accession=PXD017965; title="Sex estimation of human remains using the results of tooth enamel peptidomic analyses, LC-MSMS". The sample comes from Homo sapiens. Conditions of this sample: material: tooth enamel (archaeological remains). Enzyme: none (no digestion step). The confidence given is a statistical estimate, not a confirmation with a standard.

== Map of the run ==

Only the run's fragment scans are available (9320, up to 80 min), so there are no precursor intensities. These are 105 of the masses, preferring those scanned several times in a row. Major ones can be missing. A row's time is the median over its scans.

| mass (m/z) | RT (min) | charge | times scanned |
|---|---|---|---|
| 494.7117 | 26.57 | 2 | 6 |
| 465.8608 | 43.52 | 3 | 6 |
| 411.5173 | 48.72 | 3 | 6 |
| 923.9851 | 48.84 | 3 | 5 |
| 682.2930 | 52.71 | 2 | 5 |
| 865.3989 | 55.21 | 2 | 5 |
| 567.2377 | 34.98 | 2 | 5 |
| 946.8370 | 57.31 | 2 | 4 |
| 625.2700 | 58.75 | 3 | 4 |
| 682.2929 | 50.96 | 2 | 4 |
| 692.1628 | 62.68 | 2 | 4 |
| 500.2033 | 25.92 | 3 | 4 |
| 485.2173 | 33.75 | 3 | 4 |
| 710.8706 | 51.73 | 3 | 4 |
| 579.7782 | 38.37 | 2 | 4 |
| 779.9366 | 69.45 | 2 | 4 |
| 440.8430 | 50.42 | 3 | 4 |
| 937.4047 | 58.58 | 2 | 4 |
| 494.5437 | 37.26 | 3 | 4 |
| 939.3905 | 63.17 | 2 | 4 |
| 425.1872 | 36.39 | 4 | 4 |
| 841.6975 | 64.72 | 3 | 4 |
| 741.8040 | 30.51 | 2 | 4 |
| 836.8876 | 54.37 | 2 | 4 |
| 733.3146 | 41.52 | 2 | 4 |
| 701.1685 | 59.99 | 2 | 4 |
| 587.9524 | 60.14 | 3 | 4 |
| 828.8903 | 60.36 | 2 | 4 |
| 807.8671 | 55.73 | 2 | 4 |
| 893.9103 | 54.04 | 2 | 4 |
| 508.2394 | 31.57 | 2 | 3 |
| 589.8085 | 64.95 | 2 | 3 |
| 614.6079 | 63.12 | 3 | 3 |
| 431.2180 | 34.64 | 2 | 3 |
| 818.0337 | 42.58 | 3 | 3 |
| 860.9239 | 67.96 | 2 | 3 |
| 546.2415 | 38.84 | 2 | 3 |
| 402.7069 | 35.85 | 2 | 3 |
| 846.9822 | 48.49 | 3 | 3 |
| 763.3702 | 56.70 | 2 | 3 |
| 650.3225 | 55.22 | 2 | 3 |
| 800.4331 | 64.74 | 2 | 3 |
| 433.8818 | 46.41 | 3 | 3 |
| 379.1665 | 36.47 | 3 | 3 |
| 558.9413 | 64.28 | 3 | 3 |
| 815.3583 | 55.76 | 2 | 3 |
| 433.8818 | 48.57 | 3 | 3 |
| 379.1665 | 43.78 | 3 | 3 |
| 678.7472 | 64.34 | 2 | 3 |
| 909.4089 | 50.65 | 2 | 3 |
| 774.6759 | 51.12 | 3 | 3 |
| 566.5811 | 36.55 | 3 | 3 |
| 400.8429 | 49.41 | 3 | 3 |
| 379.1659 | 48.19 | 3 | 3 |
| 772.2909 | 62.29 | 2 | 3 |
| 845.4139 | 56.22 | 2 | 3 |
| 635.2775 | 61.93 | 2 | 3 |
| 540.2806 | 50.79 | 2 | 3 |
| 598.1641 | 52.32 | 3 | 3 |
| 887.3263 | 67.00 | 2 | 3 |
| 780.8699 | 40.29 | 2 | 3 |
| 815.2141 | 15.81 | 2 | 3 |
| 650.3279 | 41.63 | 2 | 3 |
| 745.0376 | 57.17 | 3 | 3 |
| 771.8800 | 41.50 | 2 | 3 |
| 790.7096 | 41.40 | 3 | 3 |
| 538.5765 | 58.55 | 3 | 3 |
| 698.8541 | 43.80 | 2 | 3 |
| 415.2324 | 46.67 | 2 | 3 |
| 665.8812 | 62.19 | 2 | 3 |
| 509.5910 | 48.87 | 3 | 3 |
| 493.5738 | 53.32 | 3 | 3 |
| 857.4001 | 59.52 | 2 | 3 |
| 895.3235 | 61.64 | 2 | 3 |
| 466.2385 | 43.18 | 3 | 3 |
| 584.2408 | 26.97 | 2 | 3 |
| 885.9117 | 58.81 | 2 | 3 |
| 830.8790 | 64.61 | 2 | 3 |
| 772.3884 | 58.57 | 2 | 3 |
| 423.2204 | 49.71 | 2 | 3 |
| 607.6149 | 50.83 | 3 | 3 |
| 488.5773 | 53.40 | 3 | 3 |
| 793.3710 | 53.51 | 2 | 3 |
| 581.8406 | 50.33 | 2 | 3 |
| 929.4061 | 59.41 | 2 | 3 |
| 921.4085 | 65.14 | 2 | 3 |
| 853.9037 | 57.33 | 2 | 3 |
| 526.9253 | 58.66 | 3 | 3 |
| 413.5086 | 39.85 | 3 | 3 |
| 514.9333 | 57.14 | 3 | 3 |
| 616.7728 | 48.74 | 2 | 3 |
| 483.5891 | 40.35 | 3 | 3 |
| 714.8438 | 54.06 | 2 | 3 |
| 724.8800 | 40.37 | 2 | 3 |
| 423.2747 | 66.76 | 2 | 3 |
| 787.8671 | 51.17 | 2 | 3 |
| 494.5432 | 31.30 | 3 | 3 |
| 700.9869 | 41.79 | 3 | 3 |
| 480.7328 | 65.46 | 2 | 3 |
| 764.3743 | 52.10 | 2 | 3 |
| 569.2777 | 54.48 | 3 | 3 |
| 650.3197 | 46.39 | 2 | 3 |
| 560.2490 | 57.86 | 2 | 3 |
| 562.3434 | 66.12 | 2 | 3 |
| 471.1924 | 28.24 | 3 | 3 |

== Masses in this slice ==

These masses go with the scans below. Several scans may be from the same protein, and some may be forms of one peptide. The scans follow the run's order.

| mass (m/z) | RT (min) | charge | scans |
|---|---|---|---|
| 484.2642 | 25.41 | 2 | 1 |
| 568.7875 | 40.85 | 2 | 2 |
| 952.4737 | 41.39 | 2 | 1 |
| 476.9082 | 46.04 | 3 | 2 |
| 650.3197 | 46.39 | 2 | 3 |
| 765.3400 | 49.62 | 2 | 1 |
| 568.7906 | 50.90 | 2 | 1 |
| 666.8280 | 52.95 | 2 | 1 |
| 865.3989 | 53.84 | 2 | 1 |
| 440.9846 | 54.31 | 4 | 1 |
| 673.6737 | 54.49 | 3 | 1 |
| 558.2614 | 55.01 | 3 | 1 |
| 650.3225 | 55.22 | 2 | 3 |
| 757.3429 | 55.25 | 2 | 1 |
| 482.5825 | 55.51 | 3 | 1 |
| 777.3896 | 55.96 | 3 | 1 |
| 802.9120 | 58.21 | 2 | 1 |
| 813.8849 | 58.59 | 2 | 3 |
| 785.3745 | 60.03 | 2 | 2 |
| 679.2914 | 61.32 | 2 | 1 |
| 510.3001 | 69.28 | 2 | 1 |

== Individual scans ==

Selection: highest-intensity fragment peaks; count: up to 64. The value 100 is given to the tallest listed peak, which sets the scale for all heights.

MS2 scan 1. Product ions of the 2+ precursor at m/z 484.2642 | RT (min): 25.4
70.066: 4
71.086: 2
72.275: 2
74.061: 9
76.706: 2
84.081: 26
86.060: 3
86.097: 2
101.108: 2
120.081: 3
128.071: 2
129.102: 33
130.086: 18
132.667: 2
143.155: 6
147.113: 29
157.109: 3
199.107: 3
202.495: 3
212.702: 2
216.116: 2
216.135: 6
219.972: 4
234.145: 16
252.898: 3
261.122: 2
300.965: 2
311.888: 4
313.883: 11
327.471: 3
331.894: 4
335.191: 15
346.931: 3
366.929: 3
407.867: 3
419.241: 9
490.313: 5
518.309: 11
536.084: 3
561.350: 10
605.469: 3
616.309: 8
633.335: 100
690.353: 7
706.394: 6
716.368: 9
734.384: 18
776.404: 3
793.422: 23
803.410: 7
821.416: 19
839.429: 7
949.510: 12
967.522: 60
Peak assignments: 147.113 -> y1, 234.145 -> y2, 335.191 -> y3, 419.241 -> b3, 518.309 -> b4, 633.335 -> b5, 734.384 -> b6, 821.416 -> b7, 129.102 -> y1-H2O, 130.086 -> y1-NH3, 216.135 -> y2-H2O, 616.309 -> b5-NH3, 716.368 -> b6-H2O, 803.410 -> b7-H2O, 490.313 -> a4, 706.394 -> a6, 793.422 -> a7, 967.522 -> precursor, 74.061 -> imm T, 84.081 -> imm K-NH3, 101.108 -> imm K
Potential peptides:
#1 RYVVDTSK, probability 95%

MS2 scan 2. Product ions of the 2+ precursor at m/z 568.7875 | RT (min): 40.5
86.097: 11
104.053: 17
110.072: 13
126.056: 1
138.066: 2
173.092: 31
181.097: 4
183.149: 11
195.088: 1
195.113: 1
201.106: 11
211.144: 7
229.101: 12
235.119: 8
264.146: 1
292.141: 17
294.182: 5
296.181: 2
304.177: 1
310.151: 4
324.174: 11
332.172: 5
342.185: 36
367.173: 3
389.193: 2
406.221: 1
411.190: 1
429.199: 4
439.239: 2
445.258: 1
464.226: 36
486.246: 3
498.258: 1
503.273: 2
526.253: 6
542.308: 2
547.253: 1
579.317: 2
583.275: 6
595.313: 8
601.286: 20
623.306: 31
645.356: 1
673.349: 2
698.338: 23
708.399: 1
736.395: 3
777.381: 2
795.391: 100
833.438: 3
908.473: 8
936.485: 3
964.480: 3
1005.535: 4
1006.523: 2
Peak assignments: 173.092 -> y2, 310.151 -> y3, 367.173 -> y4, 464.226 -> y5, 601.286 -> y6, 698.338 -> y7, 795.391 -> y8, 908.473 -> y9, 1005.535 -> y10, 503.273 -> y10^2+, 229.101 -> b2, 342.185 -> b3, 439.239 -> b4, 673.349 -> b6, 964.480 -> b9, 292.141 -> y3-H2O, 324.174 -> b3-H2O, 201.106 -> a2, 645.356 -> a6, 936.485 -> a9, 183.149 -> int. PL-CO, 195.088 -> int. GH, 195.113 -> int. PP, 211.144 -> int. PL, 235.119 -> int. PH, 332.172 -> int. PPH, 389.193 -> int. PHPG, 429.199 -> int. HPGH, 445.258 -> int. LPPH, 486.246 -> int. PPHPG, 526.253 -> int. PHPGH, 542.308 -> int. PLPPH, 623.306 -> int. PPHPGH, 86.097 -> imm L/I, 104.053 -> imm M, 110.072 -> imm H
Potential peptides:
#1 MPLPPHPGHPG, probability 99%

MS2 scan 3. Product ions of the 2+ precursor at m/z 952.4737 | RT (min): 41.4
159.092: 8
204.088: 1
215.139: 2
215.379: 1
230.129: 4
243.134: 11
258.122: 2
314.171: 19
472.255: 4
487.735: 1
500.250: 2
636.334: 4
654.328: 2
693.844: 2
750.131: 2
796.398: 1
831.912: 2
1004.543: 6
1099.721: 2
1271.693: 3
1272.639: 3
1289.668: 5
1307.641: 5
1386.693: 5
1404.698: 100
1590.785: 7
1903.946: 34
Peak assignments: 1004.543 -> y8, 1307.641 -> y11, 654.328 -> y11^2+, 1404.698 -> y12, 1590.785 -> y13, 243.134 -> b2, 314.171 -> b3, 500.250 -> b4, 1386.693 -> y12-H2O, 693.844 -> y12-H2O^2+, 215.139 -> a2, 472.255 -> a4, 1903.946 -> precursor, 230.129 -> int. AW-CO, 258.122 -> int. AW, 159.092 -> imm W
Potential peptides:
#1 LEAWPSTDKTKREEVD, probability 90%

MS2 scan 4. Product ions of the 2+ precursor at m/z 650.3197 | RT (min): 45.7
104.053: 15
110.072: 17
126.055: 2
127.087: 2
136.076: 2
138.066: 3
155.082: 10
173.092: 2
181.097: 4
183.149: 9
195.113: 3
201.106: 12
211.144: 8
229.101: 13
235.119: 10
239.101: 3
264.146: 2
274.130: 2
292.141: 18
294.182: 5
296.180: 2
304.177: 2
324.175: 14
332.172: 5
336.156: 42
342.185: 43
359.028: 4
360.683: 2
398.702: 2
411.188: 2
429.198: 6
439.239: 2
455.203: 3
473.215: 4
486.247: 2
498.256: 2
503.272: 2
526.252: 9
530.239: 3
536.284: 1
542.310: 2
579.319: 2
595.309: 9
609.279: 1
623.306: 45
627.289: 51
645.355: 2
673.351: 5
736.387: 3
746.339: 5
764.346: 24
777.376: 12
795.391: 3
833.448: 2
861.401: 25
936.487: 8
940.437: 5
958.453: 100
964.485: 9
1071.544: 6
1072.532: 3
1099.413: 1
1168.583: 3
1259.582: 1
Relative to scan 2, the neutral mass is about 163.06 Da heavier. Shared peaks include that scan's b2, b3, b4, b6 and b9. Shifted by that mass: that scan's y2 to 336.156 (y3 here), y3 to 473.215 (y4 here), y4 to 530.239 (y5 here), y5 to 627.289 (y6 here), y6 to 764.346 (y7 here).
Peak assignments: 239.101 -> y2, 336.156 -> y3, 473.215 -> y4, 530.239 -> y5, 627.289 -> y6, 764.346 -> y7, 861.401 -> y8, 958.453 -> y9, 1071.544 -> y10, 1168.583 -> y11, 229.101 -> b2, 342.185 -> b3, 439.239 -> b4, 536.284 -> b5, 673.351 -> b6, 964.485 -> b9, 455.203 -> y4-H2O, 324.175 -> b3-H2O, 201.106 -> a2, 645.355 -> a6, 936.487 -> a9, 127.087 -> int. PG-CO, 155.082 -> int. PG, 183.149 -> int. PL-CO, 195.113 -> int. PP, 211.144 -> int. PL, 235.119 -> int. PH, 292.141 -> int. HPG, 332.172 -> int. PPH, 429.198 -> int. HPGH, 486.247 -> int. PPHPG, 526.252 -> int. PHPGH, 542.310 -> int. PLPPH, 623.306 -> int. PPHPGH, 104.053 -> imm M, 110.072 -> imm H, 136.076 -> imm Y
Potential peptides:
#1 MPLPPHPGHPGY, probability 99%

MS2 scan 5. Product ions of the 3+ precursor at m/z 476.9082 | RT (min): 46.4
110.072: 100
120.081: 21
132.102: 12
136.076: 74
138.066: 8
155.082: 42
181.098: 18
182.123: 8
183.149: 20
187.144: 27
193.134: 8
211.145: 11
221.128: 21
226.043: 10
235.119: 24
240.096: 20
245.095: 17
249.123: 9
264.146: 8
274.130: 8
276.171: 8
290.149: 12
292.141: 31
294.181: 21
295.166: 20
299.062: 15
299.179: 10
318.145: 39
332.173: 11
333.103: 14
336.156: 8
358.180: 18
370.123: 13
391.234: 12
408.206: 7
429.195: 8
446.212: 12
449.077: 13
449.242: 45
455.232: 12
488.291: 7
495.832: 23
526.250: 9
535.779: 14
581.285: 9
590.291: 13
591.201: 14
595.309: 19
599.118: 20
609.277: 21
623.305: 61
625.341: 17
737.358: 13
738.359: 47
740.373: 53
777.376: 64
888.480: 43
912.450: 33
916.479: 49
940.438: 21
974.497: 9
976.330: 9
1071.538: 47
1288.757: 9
Peak assignments: 132.102 -> y1, 295.166 -> y2, 449.242 -> y4, 740.373 -> y7, 1071.538 -> y10, 245.095 -> b2, 358.180 -> b3, 455.232 -> b4, 181.098 -> b2-CH4SO, 294.181 -> b3-CH4SO, 391.234 -> b4-CH4SO, 488.291 -> b5-CH4SO, 916.479 -> b9-CH4SO, 292.141 -> int. HPG, 318.145 -> int. PGY, 332.173 -> int. PPH, 446.212 -> int. PGHPG, 526.250 -> int. PHPGH, 609.277 -> int. PGHPGY, 623.305 -> int. PPHPGH, 110.072 -> imm H, 136.076 -> imm Y
Potential peptides:
#1 M(ox)PLPPHPGHPGYI, probability 99%

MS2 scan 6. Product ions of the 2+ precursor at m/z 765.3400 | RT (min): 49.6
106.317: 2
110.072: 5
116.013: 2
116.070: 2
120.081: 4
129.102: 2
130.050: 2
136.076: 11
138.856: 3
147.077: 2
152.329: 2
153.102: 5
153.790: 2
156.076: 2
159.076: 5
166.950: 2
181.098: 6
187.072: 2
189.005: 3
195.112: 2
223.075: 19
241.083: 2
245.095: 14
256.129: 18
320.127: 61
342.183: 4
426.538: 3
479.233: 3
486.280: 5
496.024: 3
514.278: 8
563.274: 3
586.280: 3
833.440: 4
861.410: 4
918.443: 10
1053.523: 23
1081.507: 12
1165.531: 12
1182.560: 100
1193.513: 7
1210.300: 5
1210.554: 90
Peak assignments: 223.075 -> y2, 320.127 -> y3, 514.278 -> b4, 918.443 -> b8, 1081.507 -> b9, 1210.554 -> b10, 159.076 -> y2-CH4SO, 256.129 -> y3-CH4SO, 486.280 -> a4, 1182.560 -> a10, 195.112 -> int. PP, 245.095 -> int. PM(ox), 136.076 -> imm Y
Potential peptides:
#1 RPPYPSYGYEPM(ox)G, probability 99%

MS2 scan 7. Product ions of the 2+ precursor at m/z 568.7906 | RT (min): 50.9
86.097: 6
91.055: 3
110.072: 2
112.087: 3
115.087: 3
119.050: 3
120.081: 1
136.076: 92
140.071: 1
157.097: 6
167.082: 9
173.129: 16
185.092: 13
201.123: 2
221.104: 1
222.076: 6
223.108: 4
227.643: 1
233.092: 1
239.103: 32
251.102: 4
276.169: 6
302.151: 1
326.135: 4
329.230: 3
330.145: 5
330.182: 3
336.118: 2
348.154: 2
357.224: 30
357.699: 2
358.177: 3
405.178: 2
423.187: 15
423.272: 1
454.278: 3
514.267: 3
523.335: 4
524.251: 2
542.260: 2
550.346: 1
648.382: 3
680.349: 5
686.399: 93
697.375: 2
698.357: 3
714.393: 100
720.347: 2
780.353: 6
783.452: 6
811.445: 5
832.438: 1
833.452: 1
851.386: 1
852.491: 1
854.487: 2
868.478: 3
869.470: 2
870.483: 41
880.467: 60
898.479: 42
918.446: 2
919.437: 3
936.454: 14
Peak assignments: 239.103 -> y2, 326.135 -> y3, 423.187 -> y4, 780.353 -> y7, 936.454 -> y8, 201.123 -> b2, 357.224 -> b3, 454.278 -> b4, 276.169 -> b5^2+, 714.393 -> b6, 357.699 -> b6^2+, 811.445 -> b7, 898.479 -> b8, 405.178 -> y4-H2O, 918.446 -> y8-H2O, 919.437 -> y8-NH3, 880.467 -> b8-H2O, 173.129 -> a2, 329.230 -> a3, 686.399 -> a6, 783.452 -> a7, 870.483 -> a8, 157.097 -> int. PS-CO, 167.082 -> int. PS-H2O, 185.092 -> int. PS, 223.108 -> int. SY-CO, 233.092 -> int. SY-H2O, 251.102 -> int. SY, 330.145 -> int. YPS-H2O, 348.154 -> int. YPS, 358.177 -> int. PPY, 542.260 -> int. PPYPS, 86.097 -> imm L/I, 112.087 -> imm R-NH3, 136.076 -> imm Y
Potential peptides:
#1 SIRPPYPSYG, probability 99%

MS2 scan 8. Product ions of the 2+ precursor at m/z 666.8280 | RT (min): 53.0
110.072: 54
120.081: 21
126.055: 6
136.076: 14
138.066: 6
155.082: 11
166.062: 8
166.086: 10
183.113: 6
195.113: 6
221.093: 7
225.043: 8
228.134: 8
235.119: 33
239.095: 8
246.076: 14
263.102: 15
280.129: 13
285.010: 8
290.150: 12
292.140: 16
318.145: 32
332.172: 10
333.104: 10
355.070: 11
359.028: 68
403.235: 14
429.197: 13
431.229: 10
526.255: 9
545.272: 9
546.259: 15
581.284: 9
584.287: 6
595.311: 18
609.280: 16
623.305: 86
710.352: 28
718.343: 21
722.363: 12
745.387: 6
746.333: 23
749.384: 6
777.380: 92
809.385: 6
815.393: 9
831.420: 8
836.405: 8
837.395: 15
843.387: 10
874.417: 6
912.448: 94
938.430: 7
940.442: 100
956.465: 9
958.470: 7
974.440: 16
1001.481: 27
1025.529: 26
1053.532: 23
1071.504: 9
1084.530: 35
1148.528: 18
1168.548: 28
Peak assignments: 166.086 -> y1, 280.129 -> y2, 710.352 -> y6, 1001.481 -> y9, 195.113 -> b2, 332.172 -> b3, 623.305 -> b6, 777.380 -> b8, 940.442 -> b9, 1053.532 -> b10, 584.287 -> b11^2+, 263.102 -> y2-NH3, 595.311 -> a6, 749.384 -> a8, 912.448 -> a9, 1025.529 -> a10, 292.140 -> int. HPG, 318.145 -> int. PGY, 429.197 -> int. HPGH, 431.229 -> int. PGYI, 526.255 -> int. PHPGH, 545.272 -> int. PGYIN, 609.280 -> int. PGHPGY, 110.072 -> imm H, 120.081 -> imm F, 136.076 -> imm Y
Potential peptides:
#1 PPHPGHPGYINF, probability 99%

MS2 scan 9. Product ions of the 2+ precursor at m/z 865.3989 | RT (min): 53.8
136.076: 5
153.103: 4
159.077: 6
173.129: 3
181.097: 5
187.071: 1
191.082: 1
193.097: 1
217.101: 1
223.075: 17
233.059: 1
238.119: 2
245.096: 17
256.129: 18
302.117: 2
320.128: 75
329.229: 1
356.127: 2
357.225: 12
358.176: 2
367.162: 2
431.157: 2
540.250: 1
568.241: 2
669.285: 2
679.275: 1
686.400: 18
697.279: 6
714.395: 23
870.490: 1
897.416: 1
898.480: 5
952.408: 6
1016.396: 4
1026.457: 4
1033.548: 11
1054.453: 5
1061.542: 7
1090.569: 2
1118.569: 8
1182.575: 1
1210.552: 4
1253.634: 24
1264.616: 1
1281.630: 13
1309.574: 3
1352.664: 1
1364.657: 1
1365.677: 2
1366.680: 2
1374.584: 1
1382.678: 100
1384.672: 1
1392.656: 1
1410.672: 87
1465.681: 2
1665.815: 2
Compared with scan 6, this peptide measures about 200.12 Da heavier. Shared peaks include that scan's y2 and y3. Shifted by that mass: that scan's b4 to 714.395 (b6 here), b8 to 1118.569 (b10 here), b9 to 1281.630 (b11 here), b10 to 1410.672 (b12 here).
Peak assignments: 223.075 -> y2, 320.128 -> y3, 1016.396 -> y9, 357.225 -> b3, 714.395 -> b6, 898.480 -> b8, 1061.542 -> b9, 1118.569 -> b10, 1281.630 -> b11, 1410.672 -> b12, 159.077 -> y2-CH4SO, 256.129 -> y3-CH4SO, 302.117 -> y3-H2O, 431.157 -> y4-H2O, 952.408 -> y9-CH4SO, 1309.574 -> y12-CH4SO, 1465.681 -> y13-CH4SO, 1392.656 -> b12-H2O, 173.129 -> a2, 329.229 -> a3, 686.400 -> a6, 870.490 -> a8, 1033.548 -> a9, 1090.569 -> a10, 1253.634 -> a11, 1382.678 -> a12, 217.101 -> int. PM(ox)-CO, 245.096 -> int. PM(ox), 358.176 -> int. PPY, 568.241 -> int. PSYGY, 697.279 -> int. PSYGYE, 136.076 -> imm Y
Potential peptides:
#1 SIRPPYPSYGYEPM(ox)G, probability 99%

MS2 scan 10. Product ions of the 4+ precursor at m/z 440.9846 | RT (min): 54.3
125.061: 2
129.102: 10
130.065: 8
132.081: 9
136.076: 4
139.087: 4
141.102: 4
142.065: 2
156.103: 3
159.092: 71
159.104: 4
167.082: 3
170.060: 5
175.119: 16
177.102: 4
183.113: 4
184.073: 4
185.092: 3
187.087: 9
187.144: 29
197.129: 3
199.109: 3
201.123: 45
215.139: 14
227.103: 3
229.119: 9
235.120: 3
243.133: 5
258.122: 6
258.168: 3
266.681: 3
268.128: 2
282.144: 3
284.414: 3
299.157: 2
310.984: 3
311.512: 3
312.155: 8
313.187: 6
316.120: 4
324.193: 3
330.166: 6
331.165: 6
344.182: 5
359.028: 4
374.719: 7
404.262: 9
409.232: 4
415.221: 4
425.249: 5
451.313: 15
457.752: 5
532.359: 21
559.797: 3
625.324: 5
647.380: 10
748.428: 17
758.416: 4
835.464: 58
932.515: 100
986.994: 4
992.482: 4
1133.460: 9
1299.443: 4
Peak assignments: 175.119 -> y1, 404.262 -> y3, 532.359 -> y4, 266.681 -> y4^2+, 647.380 -> y5, 324.193 -> y5^2+, 748.428 -> y6, 374.719 -> y6^2+, 835.464 -> y7, 932.515 -> y8, 311.512 -> y8^3+, 559.797 -> y9^2+, 229.119 -> b2, 330.166 -> b3, 258.168 -> y4-NH3^2+, 409.232 -> y7-H2O^2+, 457.752 -> y8-H2O^2+, 312.155 -> b3-H2O, 625.324 -> b6-H2O, 201.123 -> a2, 167.082 -> int. PS-H2O, 185.092 -> int. PS, 187.144 -> int. LT-CO, 197.129 -> int. LT-H2O, 215.139 -> int. LT, 243.133 -> int. LE, 258.122 -> int. AW, 344.182 -> int. TLE, 415.221 -> int. TLEA, 159.092 -> imm W
Potential peptides:
#1 DLTLEAWPSTDKTKR, probability 99%

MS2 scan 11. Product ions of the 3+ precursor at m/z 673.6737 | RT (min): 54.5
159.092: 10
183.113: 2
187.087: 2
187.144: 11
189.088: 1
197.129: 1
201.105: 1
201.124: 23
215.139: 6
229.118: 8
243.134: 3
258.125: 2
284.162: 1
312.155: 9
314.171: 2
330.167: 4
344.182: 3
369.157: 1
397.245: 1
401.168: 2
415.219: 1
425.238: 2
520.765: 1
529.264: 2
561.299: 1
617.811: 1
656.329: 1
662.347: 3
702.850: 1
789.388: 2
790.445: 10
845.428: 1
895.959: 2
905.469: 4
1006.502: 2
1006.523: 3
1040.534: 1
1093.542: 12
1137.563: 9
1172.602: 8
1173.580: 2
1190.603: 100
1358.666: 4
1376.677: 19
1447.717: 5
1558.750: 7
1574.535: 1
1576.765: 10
Against scan 10, the neutral mass is about 258.09 Da heavier. Shared peaks include that scan's b2 and b3. Moved by the same mass: scan 10's y3 to 662.347 (y5 here), y4 to 790.445 (y6 here), y5 to 905.469 (y7 here), y6 to 1006.523 (y8 here), y7 to 1093.542 (y9 here).
Peak assignments: 561.299 -> y4, 662.347 -> y5, 790.445 -> y6, 905.469 -> y7, 1006.523 -> y8, 1093.542 -> y9, 1190.603 -> y10, 1376.677 -> y11, 1447.717 -> y12, 1576.765 -> y13, 845.428 -> y14^2+, 895.959 -> y15^2+, 229.118 -> b2, 330.167 -> b3, 1172.602 -> y10-H2O, 1173.580 -> y10-NH3, 1358.666 -> y11-H2O, 1558.750 -> y13-H2O, 312.155 -> b3-H2O, 425.238 -> b4-H2O, 201.124 -> a2, 187.144 -> int. LT-CO, 189.088 -> int. ST, 197.129 -> int. LT-H2O, 215.139 -> int. LT, 243.134 -> int. LE, 258.125 -> int. AW, 314.171 -> int. LEA, 344.182 -> int. TLE, 401.168 -> int. PSTD, 415.219 -> int. TLEA, 529.264 -> int. PSTDK, 159.092 -> imm W
Potential peptides:
#1 DLTLEAWPSTDKTKREE, probability 99%

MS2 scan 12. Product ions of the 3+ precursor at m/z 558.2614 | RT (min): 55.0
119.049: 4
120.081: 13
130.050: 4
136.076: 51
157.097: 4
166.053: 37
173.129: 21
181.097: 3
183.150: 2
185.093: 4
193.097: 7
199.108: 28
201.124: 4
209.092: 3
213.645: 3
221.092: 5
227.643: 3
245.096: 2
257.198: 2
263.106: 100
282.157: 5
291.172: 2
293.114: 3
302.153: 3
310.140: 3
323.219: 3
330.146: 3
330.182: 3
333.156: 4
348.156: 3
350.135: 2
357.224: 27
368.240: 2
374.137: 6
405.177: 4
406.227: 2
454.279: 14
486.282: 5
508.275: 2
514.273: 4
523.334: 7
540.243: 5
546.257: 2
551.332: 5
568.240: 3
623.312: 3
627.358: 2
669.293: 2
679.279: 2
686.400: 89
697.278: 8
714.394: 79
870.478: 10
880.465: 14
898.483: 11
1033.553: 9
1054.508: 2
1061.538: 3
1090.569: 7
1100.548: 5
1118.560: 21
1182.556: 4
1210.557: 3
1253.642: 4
Against scan 9, the neutral mass is about 57.02 Da lighter. Recurring here: scan 9's b3, b6, b8, b9 and b10. Shifted by that mass: that scan's y2 to 166.053 (y1 here), y3 to 263.106 (y2 here).
Peak assignments: 166.053 -> y1, 263.106 -> y2, 201.124 -> b2, 357.224 -> b3, 454.279 -> b4, 227.643 -> b4^2+, 551.332 -> b5, 714.394 -> b6, 406.227 -> b7^2+, 898.483 -> b8, 1061.538 -> b9, 1118.560 -> b10, 199.108 -> y2-CH4SO, 245.096 -> y2-H2O, 374.137 -> y3-H2O, 880.465 -> b8-H2O, 1100.548 -> b10-H2O, 173.129 -> a2, 523.334 -> a5, 686.400 -> a6, 870.478 -> a8, 1033.553 -> a9, 1090.569 -> a10, 157.097 -> int. PS-CO, 185.093 -> int. PS, 193.097 -> int. YG-CO, 221.092 -> int. YG, 293.114 -> int. YE, 330.146 -> int. YPS-H2O, 348.156 -> int. YPS, 350.135 -> int. GYE, 405.177 -> int. PSYG, 568.240 -> int. PSYGY, 136.076 -> imm Y
Potential peptides:
#1 SIRPPYPSYGYEPM(ox), probability 99%

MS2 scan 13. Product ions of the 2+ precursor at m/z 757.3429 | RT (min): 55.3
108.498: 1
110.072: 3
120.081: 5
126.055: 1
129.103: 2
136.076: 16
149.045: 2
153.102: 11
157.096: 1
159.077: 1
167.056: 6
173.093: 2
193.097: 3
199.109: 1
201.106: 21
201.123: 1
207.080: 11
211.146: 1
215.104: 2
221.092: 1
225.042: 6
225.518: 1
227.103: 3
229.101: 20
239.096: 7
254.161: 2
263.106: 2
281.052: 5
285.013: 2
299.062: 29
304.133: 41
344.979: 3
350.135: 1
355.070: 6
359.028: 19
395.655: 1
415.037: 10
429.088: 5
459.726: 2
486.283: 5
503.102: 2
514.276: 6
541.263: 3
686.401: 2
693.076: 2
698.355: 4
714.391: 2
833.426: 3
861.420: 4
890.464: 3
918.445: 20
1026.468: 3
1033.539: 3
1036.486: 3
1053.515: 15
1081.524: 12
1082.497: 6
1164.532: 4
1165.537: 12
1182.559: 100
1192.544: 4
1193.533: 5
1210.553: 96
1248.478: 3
Compared with scan 6, the neutral mass is about 15.99 Da lighter. The peaks in common include scan 6's b4, b8, b9 and b10. Shifted by that mass: that scan's y2 to 207.080, y3 to 304.133.
Peak assignments: 207.080 -> y2, 304.133 -> y3, 254.161 -> b2, 514.276 -> b4, 698.355 -> b6, 861.420 -> b7, 918.445 -> b8, 459.726 -> b8^2+, 1081.524 -> b9, 541.263 -> b9^2+, 1210.553 -> b10, 1192.544 -> b10-H2O, 1193.533 -> b10-NH3, 486.283 -> a4, 833.426 -> a7, 1053.515 -> a9, 1182.559 -> a10, 350.135 -> int. GYE, 136.076 -> imm Y
Potential peptides:
#1 RPPYPSYGYEPMG, probability 99%

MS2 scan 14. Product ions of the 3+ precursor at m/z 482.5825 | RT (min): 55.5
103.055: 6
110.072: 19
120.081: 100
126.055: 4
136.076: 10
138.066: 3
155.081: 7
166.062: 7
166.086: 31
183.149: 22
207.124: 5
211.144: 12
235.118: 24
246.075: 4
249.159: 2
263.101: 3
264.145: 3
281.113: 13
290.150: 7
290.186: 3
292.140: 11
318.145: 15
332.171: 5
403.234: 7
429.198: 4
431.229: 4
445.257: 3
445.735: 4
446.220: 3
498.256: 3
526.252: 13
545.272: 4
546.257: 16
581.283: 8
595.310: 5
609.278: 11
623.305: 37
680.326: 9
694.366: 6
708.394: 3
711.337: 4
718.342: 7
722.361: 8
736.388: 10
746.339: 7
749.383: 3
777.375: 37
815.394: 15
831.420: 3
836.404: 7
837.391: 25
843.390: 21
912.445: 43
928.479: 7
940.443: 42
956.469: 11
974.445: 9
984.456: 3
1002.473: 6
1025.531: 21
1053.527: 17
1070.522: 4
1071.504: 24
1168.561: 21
Compared with scan 8, this peptide measures about 113.08 Da heavier. The peaks in common include that scan's y1. Shifted by that mass: that scan's b3 to 445.257 (b4 here), b6 to 736.388 (b7 here), b9 to 1053.527 (b10 here).
Peak assignments: 166.086 -> y1, 211.144 -> b2, 445.257 -> b4, 736.388 -> b7, 445.735 -> b9^2+, 1053.527 -> b10, 263.101 -> y2-NH3, 984.456 -> y9-NH3, 290.186 -> b3-H2O, 183.149 -> a2, 708.394 -> a7, 1025.531 -> a10, 292.140 -> int. HPG, 318.145 -> int. PGY, 332.171 -> int. PPH, 429.198 -> int. HPGH, 431.229 -> int. PGYI, 526.252 -> int. PHPGH, 545.272 -> int. PGYIN, 609.278 -> int. PGHPGY, 623.305 -> int. PPHPGH, 110.072 -> imm H, 120.081 -> imm F, 136.076 -> imm Y
Potential peptides:
#1 LPPHPGHPGYINF, probability 99%

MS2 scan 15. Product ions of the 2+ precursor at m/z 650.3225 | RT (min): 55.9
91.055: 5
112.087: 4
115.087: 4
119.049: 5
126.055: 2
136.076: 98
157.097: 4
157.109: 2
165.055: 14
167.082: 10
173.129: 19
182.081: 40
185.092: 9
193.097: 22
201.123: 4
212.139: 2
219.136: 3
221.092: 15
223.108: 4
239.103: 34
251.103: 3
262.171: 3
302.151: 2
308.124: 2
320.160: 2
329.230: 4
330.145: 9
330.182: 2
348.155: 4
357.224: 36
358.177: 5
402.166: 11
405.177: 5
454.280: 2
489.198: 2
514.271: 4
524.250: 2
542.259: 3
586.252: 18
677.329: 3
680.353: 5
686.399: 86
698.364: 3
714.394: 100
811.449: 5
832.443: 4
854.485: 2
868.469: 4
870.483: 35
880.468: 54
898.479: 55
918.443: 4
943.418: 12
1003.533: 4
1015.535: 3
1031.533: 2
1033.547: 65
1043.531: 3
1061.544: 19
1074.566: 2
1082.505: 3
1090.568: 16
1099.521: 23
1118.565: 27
Compared with scan 7, this peptide measures about 163.06 Da heavier. The peaks in common include scan 7's b2, b3, b4, b6, b7 and b8. Moved by the same mass: scan 7's y2 to 402.166 (y3 here), y3 to 489.198 (y4 here), y4 to 586.252 (y5 here), y7 to 943.418 (y8 here), y8 to 1099.521 (y9 here).
Peak assignments: 182.081 -> y1, 239.103 -> y2, 402.166 -> y3, 489.198 -> y4, 586.252 -> y5, 943.418 -> y8, 1099.521 -> y9, 201.123 -> b2, 357.224 -> b3, 454.280 -> b4, 714.394 -> b6, 811.449 -> b7, 898.479 -> b8, 1061.544 -> b9, 1118.565 -> b10, 221.092 -> y2-H2O, 1082.505 -> y9-NH3, 880.468 -> b8-H2O, 1043.531 -> b9-H2O, 173.129 -> a2, 329.230 -> a3, 686.399 -> a6, 870.483 -> a8, 1033.547 -> a9, 1090.568 -> a10, 157.097 -> int. PS-CO, 167.082 -> int. PS-H2O, 185.092 -> int. PS, 223.108 -> int. SY-CO, 251.103 -> int. SY, 308.124 -> int. SYG, 330.145 -> int. YPS-H2O, 348.155 -> int. YPS, 358.177 -> int. PPY, 405.177 -> int. PSYG, 542.259 -> int. PPYPS, 112.087 -> imm R-NH3, 136.076 -> imm Y
Potential peptides:
#1 SIRPPYPSYGY, probability 99%

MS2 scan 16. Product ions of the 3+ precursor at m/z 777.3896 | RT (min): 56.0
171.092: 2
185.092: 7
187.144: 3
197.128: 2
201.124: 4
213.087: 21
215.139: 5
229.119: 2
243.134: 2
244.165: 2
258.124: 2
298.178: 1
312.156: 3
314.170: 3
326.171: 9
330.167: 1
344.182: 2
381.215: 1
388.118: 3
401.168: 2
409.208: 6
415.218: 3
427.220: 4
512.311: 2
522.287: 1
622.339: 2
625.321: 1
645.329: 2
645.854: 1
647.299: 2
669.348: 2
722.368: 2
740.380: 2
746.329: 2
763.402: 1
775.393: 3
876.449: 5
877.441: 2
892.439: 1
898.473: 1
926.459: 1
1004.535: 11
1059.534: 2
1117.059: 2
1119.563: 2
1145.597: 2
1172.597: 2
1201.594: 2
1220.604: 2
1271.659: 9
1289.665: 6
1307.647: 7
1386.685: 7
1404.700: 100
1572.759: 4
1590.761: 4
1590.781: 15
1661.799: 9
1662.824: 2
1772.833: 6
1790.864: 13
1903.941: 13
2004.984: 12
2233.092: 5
Against scan 3, this peptide measures about 426.21 Da heavier. Recurring here: scan 3's y8, y11, y12 and y13. Shifted by that mass: scan 3's b2 to 669.348 (b6 here), b3 to 740.380 (b7 here), b4 to 926.459 (b8 here).
Peak assignments: 647.299 -> y5, 775.393 -> y6, 876.449 -> y7, 1004.535 -> y8, 1119.563 -> y9, 1220.604 -> y10, 1307.647 -> y11, 1404.700 -> y12, 1590.781 -> y13, 1661.799 -> y14, 1790.864 -> y15, 1903.941 -> y16, 2004.984 -> y17, 1059.534 -> y18^2+, 2233.092 -> y19, 1117.059 -> y19^2+, 213.087 -> b2, 326.171 -> b3, 427.220 -> b4, 669.348 -> b6, 740.380 -> b7, 926.459 -> b8, 645.329 -> y11-H2O^2+, 1386.685 -> y12-H2O, 1572.759 -> y13-H2O, 1772.833 -> y15-H2O, 409.208 -> b4-H2O, 522.287 -> b5-H2O, 722.368 -> b7-H2O, 185.092 -> a2, 298.178 -> a3, 187.144 -> int. LT-CO, 197.128 -> int. LT-H2O, 201.124 -> int. DL-CO, 215.139 -> int. LT, 229.119 -> int. DL, 243.134 -> int. LE, 258.124 -> int. AW, 312.156 -> int. DLT-H2O, 314.170 -> int. LEA, 330.167 -> int. DLT, 344.182 -> int. TLE, 401.168 -> int. PSTD, 415.218 -> int. TLEA
Potential peptides:
#1 PDLTLEAWPSTDKTKREEVD, probability 99%

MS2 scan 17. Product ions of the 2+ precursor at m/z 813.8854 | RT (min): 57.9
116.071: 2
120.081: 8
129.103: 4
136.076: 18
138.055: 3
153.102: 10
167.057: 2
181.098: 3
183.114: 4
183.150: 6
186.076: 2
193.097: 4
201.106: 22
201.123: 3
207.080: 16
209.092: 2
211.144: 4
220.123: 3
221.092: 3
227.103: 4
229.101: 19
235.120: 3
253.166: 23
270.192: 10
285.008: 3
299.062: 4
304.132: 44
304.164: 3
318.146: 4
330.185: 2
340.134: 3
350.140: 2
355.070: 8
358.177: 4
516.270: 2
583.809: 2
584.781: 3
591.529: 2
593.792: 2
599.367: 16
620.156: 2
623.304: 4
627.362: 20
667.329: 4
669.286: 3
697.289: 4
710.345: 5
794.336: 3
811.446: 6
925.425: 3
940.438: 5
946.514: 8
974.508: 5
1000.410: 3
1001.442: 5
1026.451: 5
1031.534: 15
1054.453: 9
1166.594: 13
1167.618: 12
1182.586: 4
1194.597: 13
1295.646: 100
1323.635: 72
Against scan 13, the neutral mass is about 113.09 Da heavier. Recurring here: that scan's y2 and y3. Shifted by that mass, divided by the ion's charge: that scan's b4 to 627.362 (b5 here), b6 to 811.446 (b7 here), b7 to 974.508 (b8 here), b8 to 1031.534 (b9 here), b8^2+ to 516.270 (b9^2+ here).
Peak assignments: 207.080 -> y2, 304.132 -> y3, 1000.410 -> y9, 270.192 -> b2, 627.362 -> b5, 811.446 -> b7, 974.508 -> b8, 1031.534 -> b9, 516.270 -> b9^2+, 1194.597 -> b10, 1323.635 -> b11, 253.166 -> b2-NH3, 599.367 -> a5, 946.514 -> a8, 1166.594 -> a10, 1295.646 -> a11, 193.097 -> int. YG-CO, 201.106 -> int. PM-CO, 209.092 -> int. EP-H2O, 221.092 -> int. YG, 227.103 -> int. EP, 229.101 -> int. PM, 358.177 -> int. PPY, 136.076 -> imm Y
Potential peptides:
#1 IRPPYPSYGYEPMG, probability 99%

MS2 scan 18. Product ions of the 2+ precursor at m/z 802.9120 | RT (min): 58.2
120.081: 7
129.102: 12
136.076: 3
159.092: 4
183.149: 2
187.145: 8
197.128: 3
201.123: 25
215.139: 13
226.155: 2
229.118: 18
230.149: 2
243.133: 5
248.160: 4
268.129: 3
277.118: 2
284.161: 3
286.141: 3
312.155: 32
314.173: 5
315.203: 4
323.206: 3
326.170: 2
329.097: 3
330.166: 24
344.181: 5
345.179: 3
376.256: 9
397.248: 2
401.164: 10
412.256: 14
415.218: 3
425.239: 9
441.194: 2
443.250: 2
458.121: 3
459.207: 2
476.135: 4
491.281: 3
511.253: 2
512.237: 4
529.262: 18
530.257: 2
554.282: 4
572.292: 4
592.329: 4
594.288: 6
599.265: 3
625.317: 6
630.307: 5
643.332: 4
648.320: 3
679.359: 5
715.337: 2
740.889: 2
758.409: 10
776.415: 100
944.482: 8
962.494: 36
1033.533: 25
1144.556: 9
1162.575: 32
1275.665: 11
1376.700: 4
Compared with scan 10, this peptide measures about 156.10 Da lighter. Shared peaks include scan 10's b2 and b3. Shifted by that mass: scan 10's y3 to 248.160 (y2 here), y4 to 376.256 (y3 here), y5 to 491.281 (y4 here), y6 to 592.329 (y5 here), y7 to 679.359 (y6 here).
Peak assignments: 248.160 -> y2, 376.256 -> y3, 491.281 -> y4, 592.329 -> y5, 679.359 -> y6, 776.415 -> y7, 962.494 -> y8, 1033.533 -> y9, 1162.575 -> y10, 1275.665 -> y11, 1376.700 -> y12, 229.118 -> b2, 330.166 -> b3, 443.250 -> b4, 572.292 -> b5, 643.332 -> b6, 129.102 -> y1-H2O, 230.149 -> y2-H2O, 758.409 -> y7-H2O, 944.482 -> y8-H2O, 1144.556 -> y10-H2O, 312.155 -> b3-H2O, 425.239 -> b4-H2O, 554.282 -> b5-H2O, 625.317 -> b6-H2O, 201.123 -> a2, 187.145 -> int. LT-CO, 197.128 -> int. LT-H2O, 215.139 -> int. LT, 243.133 -> int. LE, 268.129 -> int. PST-H2O, 286.141 -> int. PST, 314.173 -> int. LEA, 326.170 -> int. TLE-H2O, 344.181 -> int. TLE, 345.179 -> int. TDK, 401.164 -> int. PSTD, 415.218 -> int. TLEA, 529.262 -> int. PSTDK, 630.307 -> int. PSTDKT, 159.092 -> imm W
Potential peptides:
#1 DLTLEAWPSTDKTK, probability 99%

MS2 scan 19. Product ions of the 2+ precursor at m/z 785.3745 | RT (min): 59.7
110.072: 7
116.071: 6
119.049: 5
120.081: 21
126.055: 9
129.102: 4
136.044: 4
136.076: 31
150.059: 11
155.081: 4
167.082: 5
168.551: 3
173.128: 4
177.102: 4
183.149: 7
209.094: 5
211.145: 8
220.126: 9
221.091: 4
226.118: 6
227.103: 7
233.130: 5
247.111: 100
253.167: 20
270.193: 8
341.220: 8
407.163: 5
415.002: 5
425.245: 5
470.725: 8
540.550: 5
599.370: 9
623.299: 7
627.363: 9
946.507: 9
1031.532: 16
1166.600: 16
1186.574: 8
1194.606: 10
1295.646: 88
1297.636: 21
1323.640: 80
Against scan 17, the neutral mass is about 57.02 Da lighter. Shared peaks include that scan's b2, b5, b9, b10 and b11. Shifted by that mass: that scan's y2 to 150.059 (y1 here), y3 to 247.111 (y2 here).
Peak assignments: 150.059 -> y1, 247.111 -> y2, 270.193 -> b2, 627.363 -> b5, 1031.532 -> b9, 1194.606 -> b10, 1323.640 -> b11, 253.167 -> b2-NH3, 599.370 -> a5, 1166.600 -> a10, 1295.646 -> a11, 209.094 -> int. EP-H2O, 221.091 -> int. YG, 227.103 -> int. EP, 136.076 -> imm Y
Potential peptides:
#1 IRPPYPSYGYEPM, probability 99%

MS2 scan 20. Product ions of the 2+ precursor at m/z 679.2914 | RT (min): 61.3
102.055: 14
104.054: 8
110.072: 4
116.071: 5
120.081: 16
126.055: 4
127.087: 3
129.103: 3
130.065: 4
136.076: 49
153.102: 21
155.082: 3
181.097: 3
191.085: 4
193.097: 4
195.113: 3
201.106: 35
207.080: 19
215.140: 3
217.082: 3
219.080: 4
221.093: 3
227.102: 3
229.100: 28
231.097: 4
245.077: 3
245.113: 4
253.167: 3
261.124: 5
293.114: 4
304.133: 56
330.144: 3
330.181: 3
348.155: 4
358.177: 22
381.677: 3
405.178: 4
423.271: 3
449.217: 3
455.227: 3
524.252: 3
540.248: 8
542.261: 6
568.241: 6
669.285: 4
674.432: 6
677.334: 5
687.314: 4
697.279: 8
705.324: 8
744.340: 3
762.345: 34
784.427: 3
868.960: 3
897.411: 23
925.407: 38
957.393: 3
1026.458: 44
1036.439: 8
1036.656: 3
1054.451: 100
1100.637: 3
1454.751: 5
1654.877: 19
Compared with scan 13, this peptide measures about 156.10 Da lighter. Recurring here: scan 13's y2 and y3. Shifted by that mass: scan 13's b4 to 358.177 (b3 here), b6 to 542.261 (b5 here), b7 to 705.324 (b6 here), b8 to 762.345 (b7 here), b9 to 925.407 (b8 here).
Peak assignments: 207.080 -> y2, 304.133 -> y3, 195.113 -> b2, 358.177 -> b3, 455.227 -> b4, 542.261 -> b5, 705.324 -> b6, 762.345 -> b7, 925.407 -> b8, 1054.451 -> b9, 524.252 -> b5-H2O, 687.314 -> b6-H2O, 744.340 -> b7-H2O, 1036.439 -> b9-H2O, 330.181 -> a3, 677.334 -> a6, 897.411 -> a8, 1026.458 -> a9, 193.097 -> int. YG-CO, 201.106 -> int. PM-CO, 221.093 -> int. YG, 227.102 -> int. EP, 229.100 -> int. PM, 261.124 -> int. PY, 293.114 -> int. YE, 330.144 -> int. YPS-H2O, 348.155 -> int. YPS, 405.178 -> int. PSYG, 568.241 -> int. PSYGY, 697.279 -> int. PSYGYE, 102.055 -> imm E, 104.054 -> imm M, 136.076 -> imm Y
Potential peptides:
#1 PPYPSYGYEPMG, probability 99%

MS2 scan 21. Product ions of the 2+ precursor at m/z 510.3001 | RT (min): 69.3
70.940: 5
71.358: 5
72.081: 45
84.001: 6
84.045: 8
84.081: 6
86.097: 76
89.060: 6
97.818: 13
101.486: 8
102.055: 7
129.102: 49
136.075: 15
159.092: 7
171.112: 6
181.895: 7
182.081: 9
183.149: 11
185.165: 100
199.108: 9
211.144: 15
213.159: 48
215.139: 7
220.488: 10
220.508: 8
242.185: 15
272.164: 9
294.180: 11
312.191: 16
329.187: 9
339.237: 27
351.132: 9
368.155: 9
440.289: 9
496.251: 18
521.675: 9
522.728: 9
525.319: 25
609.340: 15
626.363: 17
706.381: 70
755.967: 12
Peak assignments: 182.081 -> y1, 368.155 -> y2, 496.251 -> y3, 609.340 -> y4, 706.381 -> y5, 213.159 -> b2, 185.165 -> a2, 171.112 -> int. TP-CO, 183.149 -> int. PL-CO, 199.108 -> int. TP, 211.144 -> int. PL, 215.139 -> int. LT, 242.185 -> int. LK, 294.180 -> int. LTP-H2O, 312.191 -> int. LTP, 339.237 -> int. PLK, 525.319 -> int. PLKW, 72.081 -> imm V, 84.081 -> imm K-NH3, 86.097 -> imm L/I, 136.075 -> imm Y, 159.092 -> imm W
Potential peptides:
#1 VLTPLKWY, probability 99%

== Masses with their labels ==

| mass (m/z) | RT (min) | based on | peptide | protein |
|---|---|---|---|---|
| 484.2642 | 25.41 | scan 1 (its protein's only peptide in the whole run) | RYVVDTSK | ADH1 of Saccharomyces cerevisiae, a contaminant (rests on one peptide) |
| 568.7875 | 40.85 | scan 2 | MPLPPHPGHPG | AMELX (or a close relative) |
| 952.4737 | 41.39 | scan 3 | LEAWPSTDKTKREEVD | AMELX |
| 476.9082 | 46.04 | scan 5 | M(ox)PLPPHPGHPGYI | AMELX (or a close relative) |
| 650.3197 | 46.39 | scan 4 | MPLPPHPGHPGY | AMELX (or a close relative) |
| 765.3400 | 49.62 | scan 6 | RPPYPSYGYEPM(ox)G | AMELX |
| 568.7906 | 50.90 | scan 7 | SIRPPYPSYG | AMELX |
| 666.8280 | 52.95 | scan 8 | PPHPGHPGYINF | AMELX (or a close relative) |
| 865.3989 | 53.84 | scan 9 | SIRPPYPSYGYEPM(ox)G | AMELX |
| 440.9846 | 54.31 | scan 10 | DLTLEAWPSTDKTKR | AMELX |
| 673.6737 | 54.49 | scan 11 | DLTLEAWPSTDKTKREE | AMELX |
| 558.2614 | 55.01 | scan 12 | SIRPPYPSYGYEPM(ox) | AMELX |
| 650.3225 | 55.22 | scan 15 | SIRPPYPSYGY | AMELX |
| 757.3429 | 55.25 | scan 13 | RPPYPSYGYEPMG | AMELX |
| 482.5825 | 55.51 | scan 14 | LPPHPGHPGYINF | AMELX (or a close relative) |
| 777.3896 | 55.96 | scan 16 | PDLTLEAWPSTDKTKREEVD | AMELX |
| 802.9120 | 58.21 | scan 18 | DLTLEAWPSTDKTK | AMELX |
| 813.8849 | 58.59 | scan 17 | IRPPYPSYGYEPMG | AMELX |
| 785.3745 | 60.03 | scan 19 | IRPPYPSYGYEPM | AMELX |
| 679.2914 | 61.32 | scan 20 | PPYPSYGYEPMG | AMELX |
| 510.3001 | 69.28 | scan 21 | VLTPLKWY | AMELX (or a close relative) |

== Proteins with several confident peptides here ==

- Scans 2, 3, 4, 5, 6, 7, 8, 9, 10, 11, 12, 13, 14, 15, 16, 17, 18, 19, 20 and 21: 19 peptides of Amelogenin, X isoform (AMELX, Q99217). These scans cover residues 17-31, 35-42, 44-58 and 172-191 of its 191 residues. 6 of the peptides could also come from a close relative.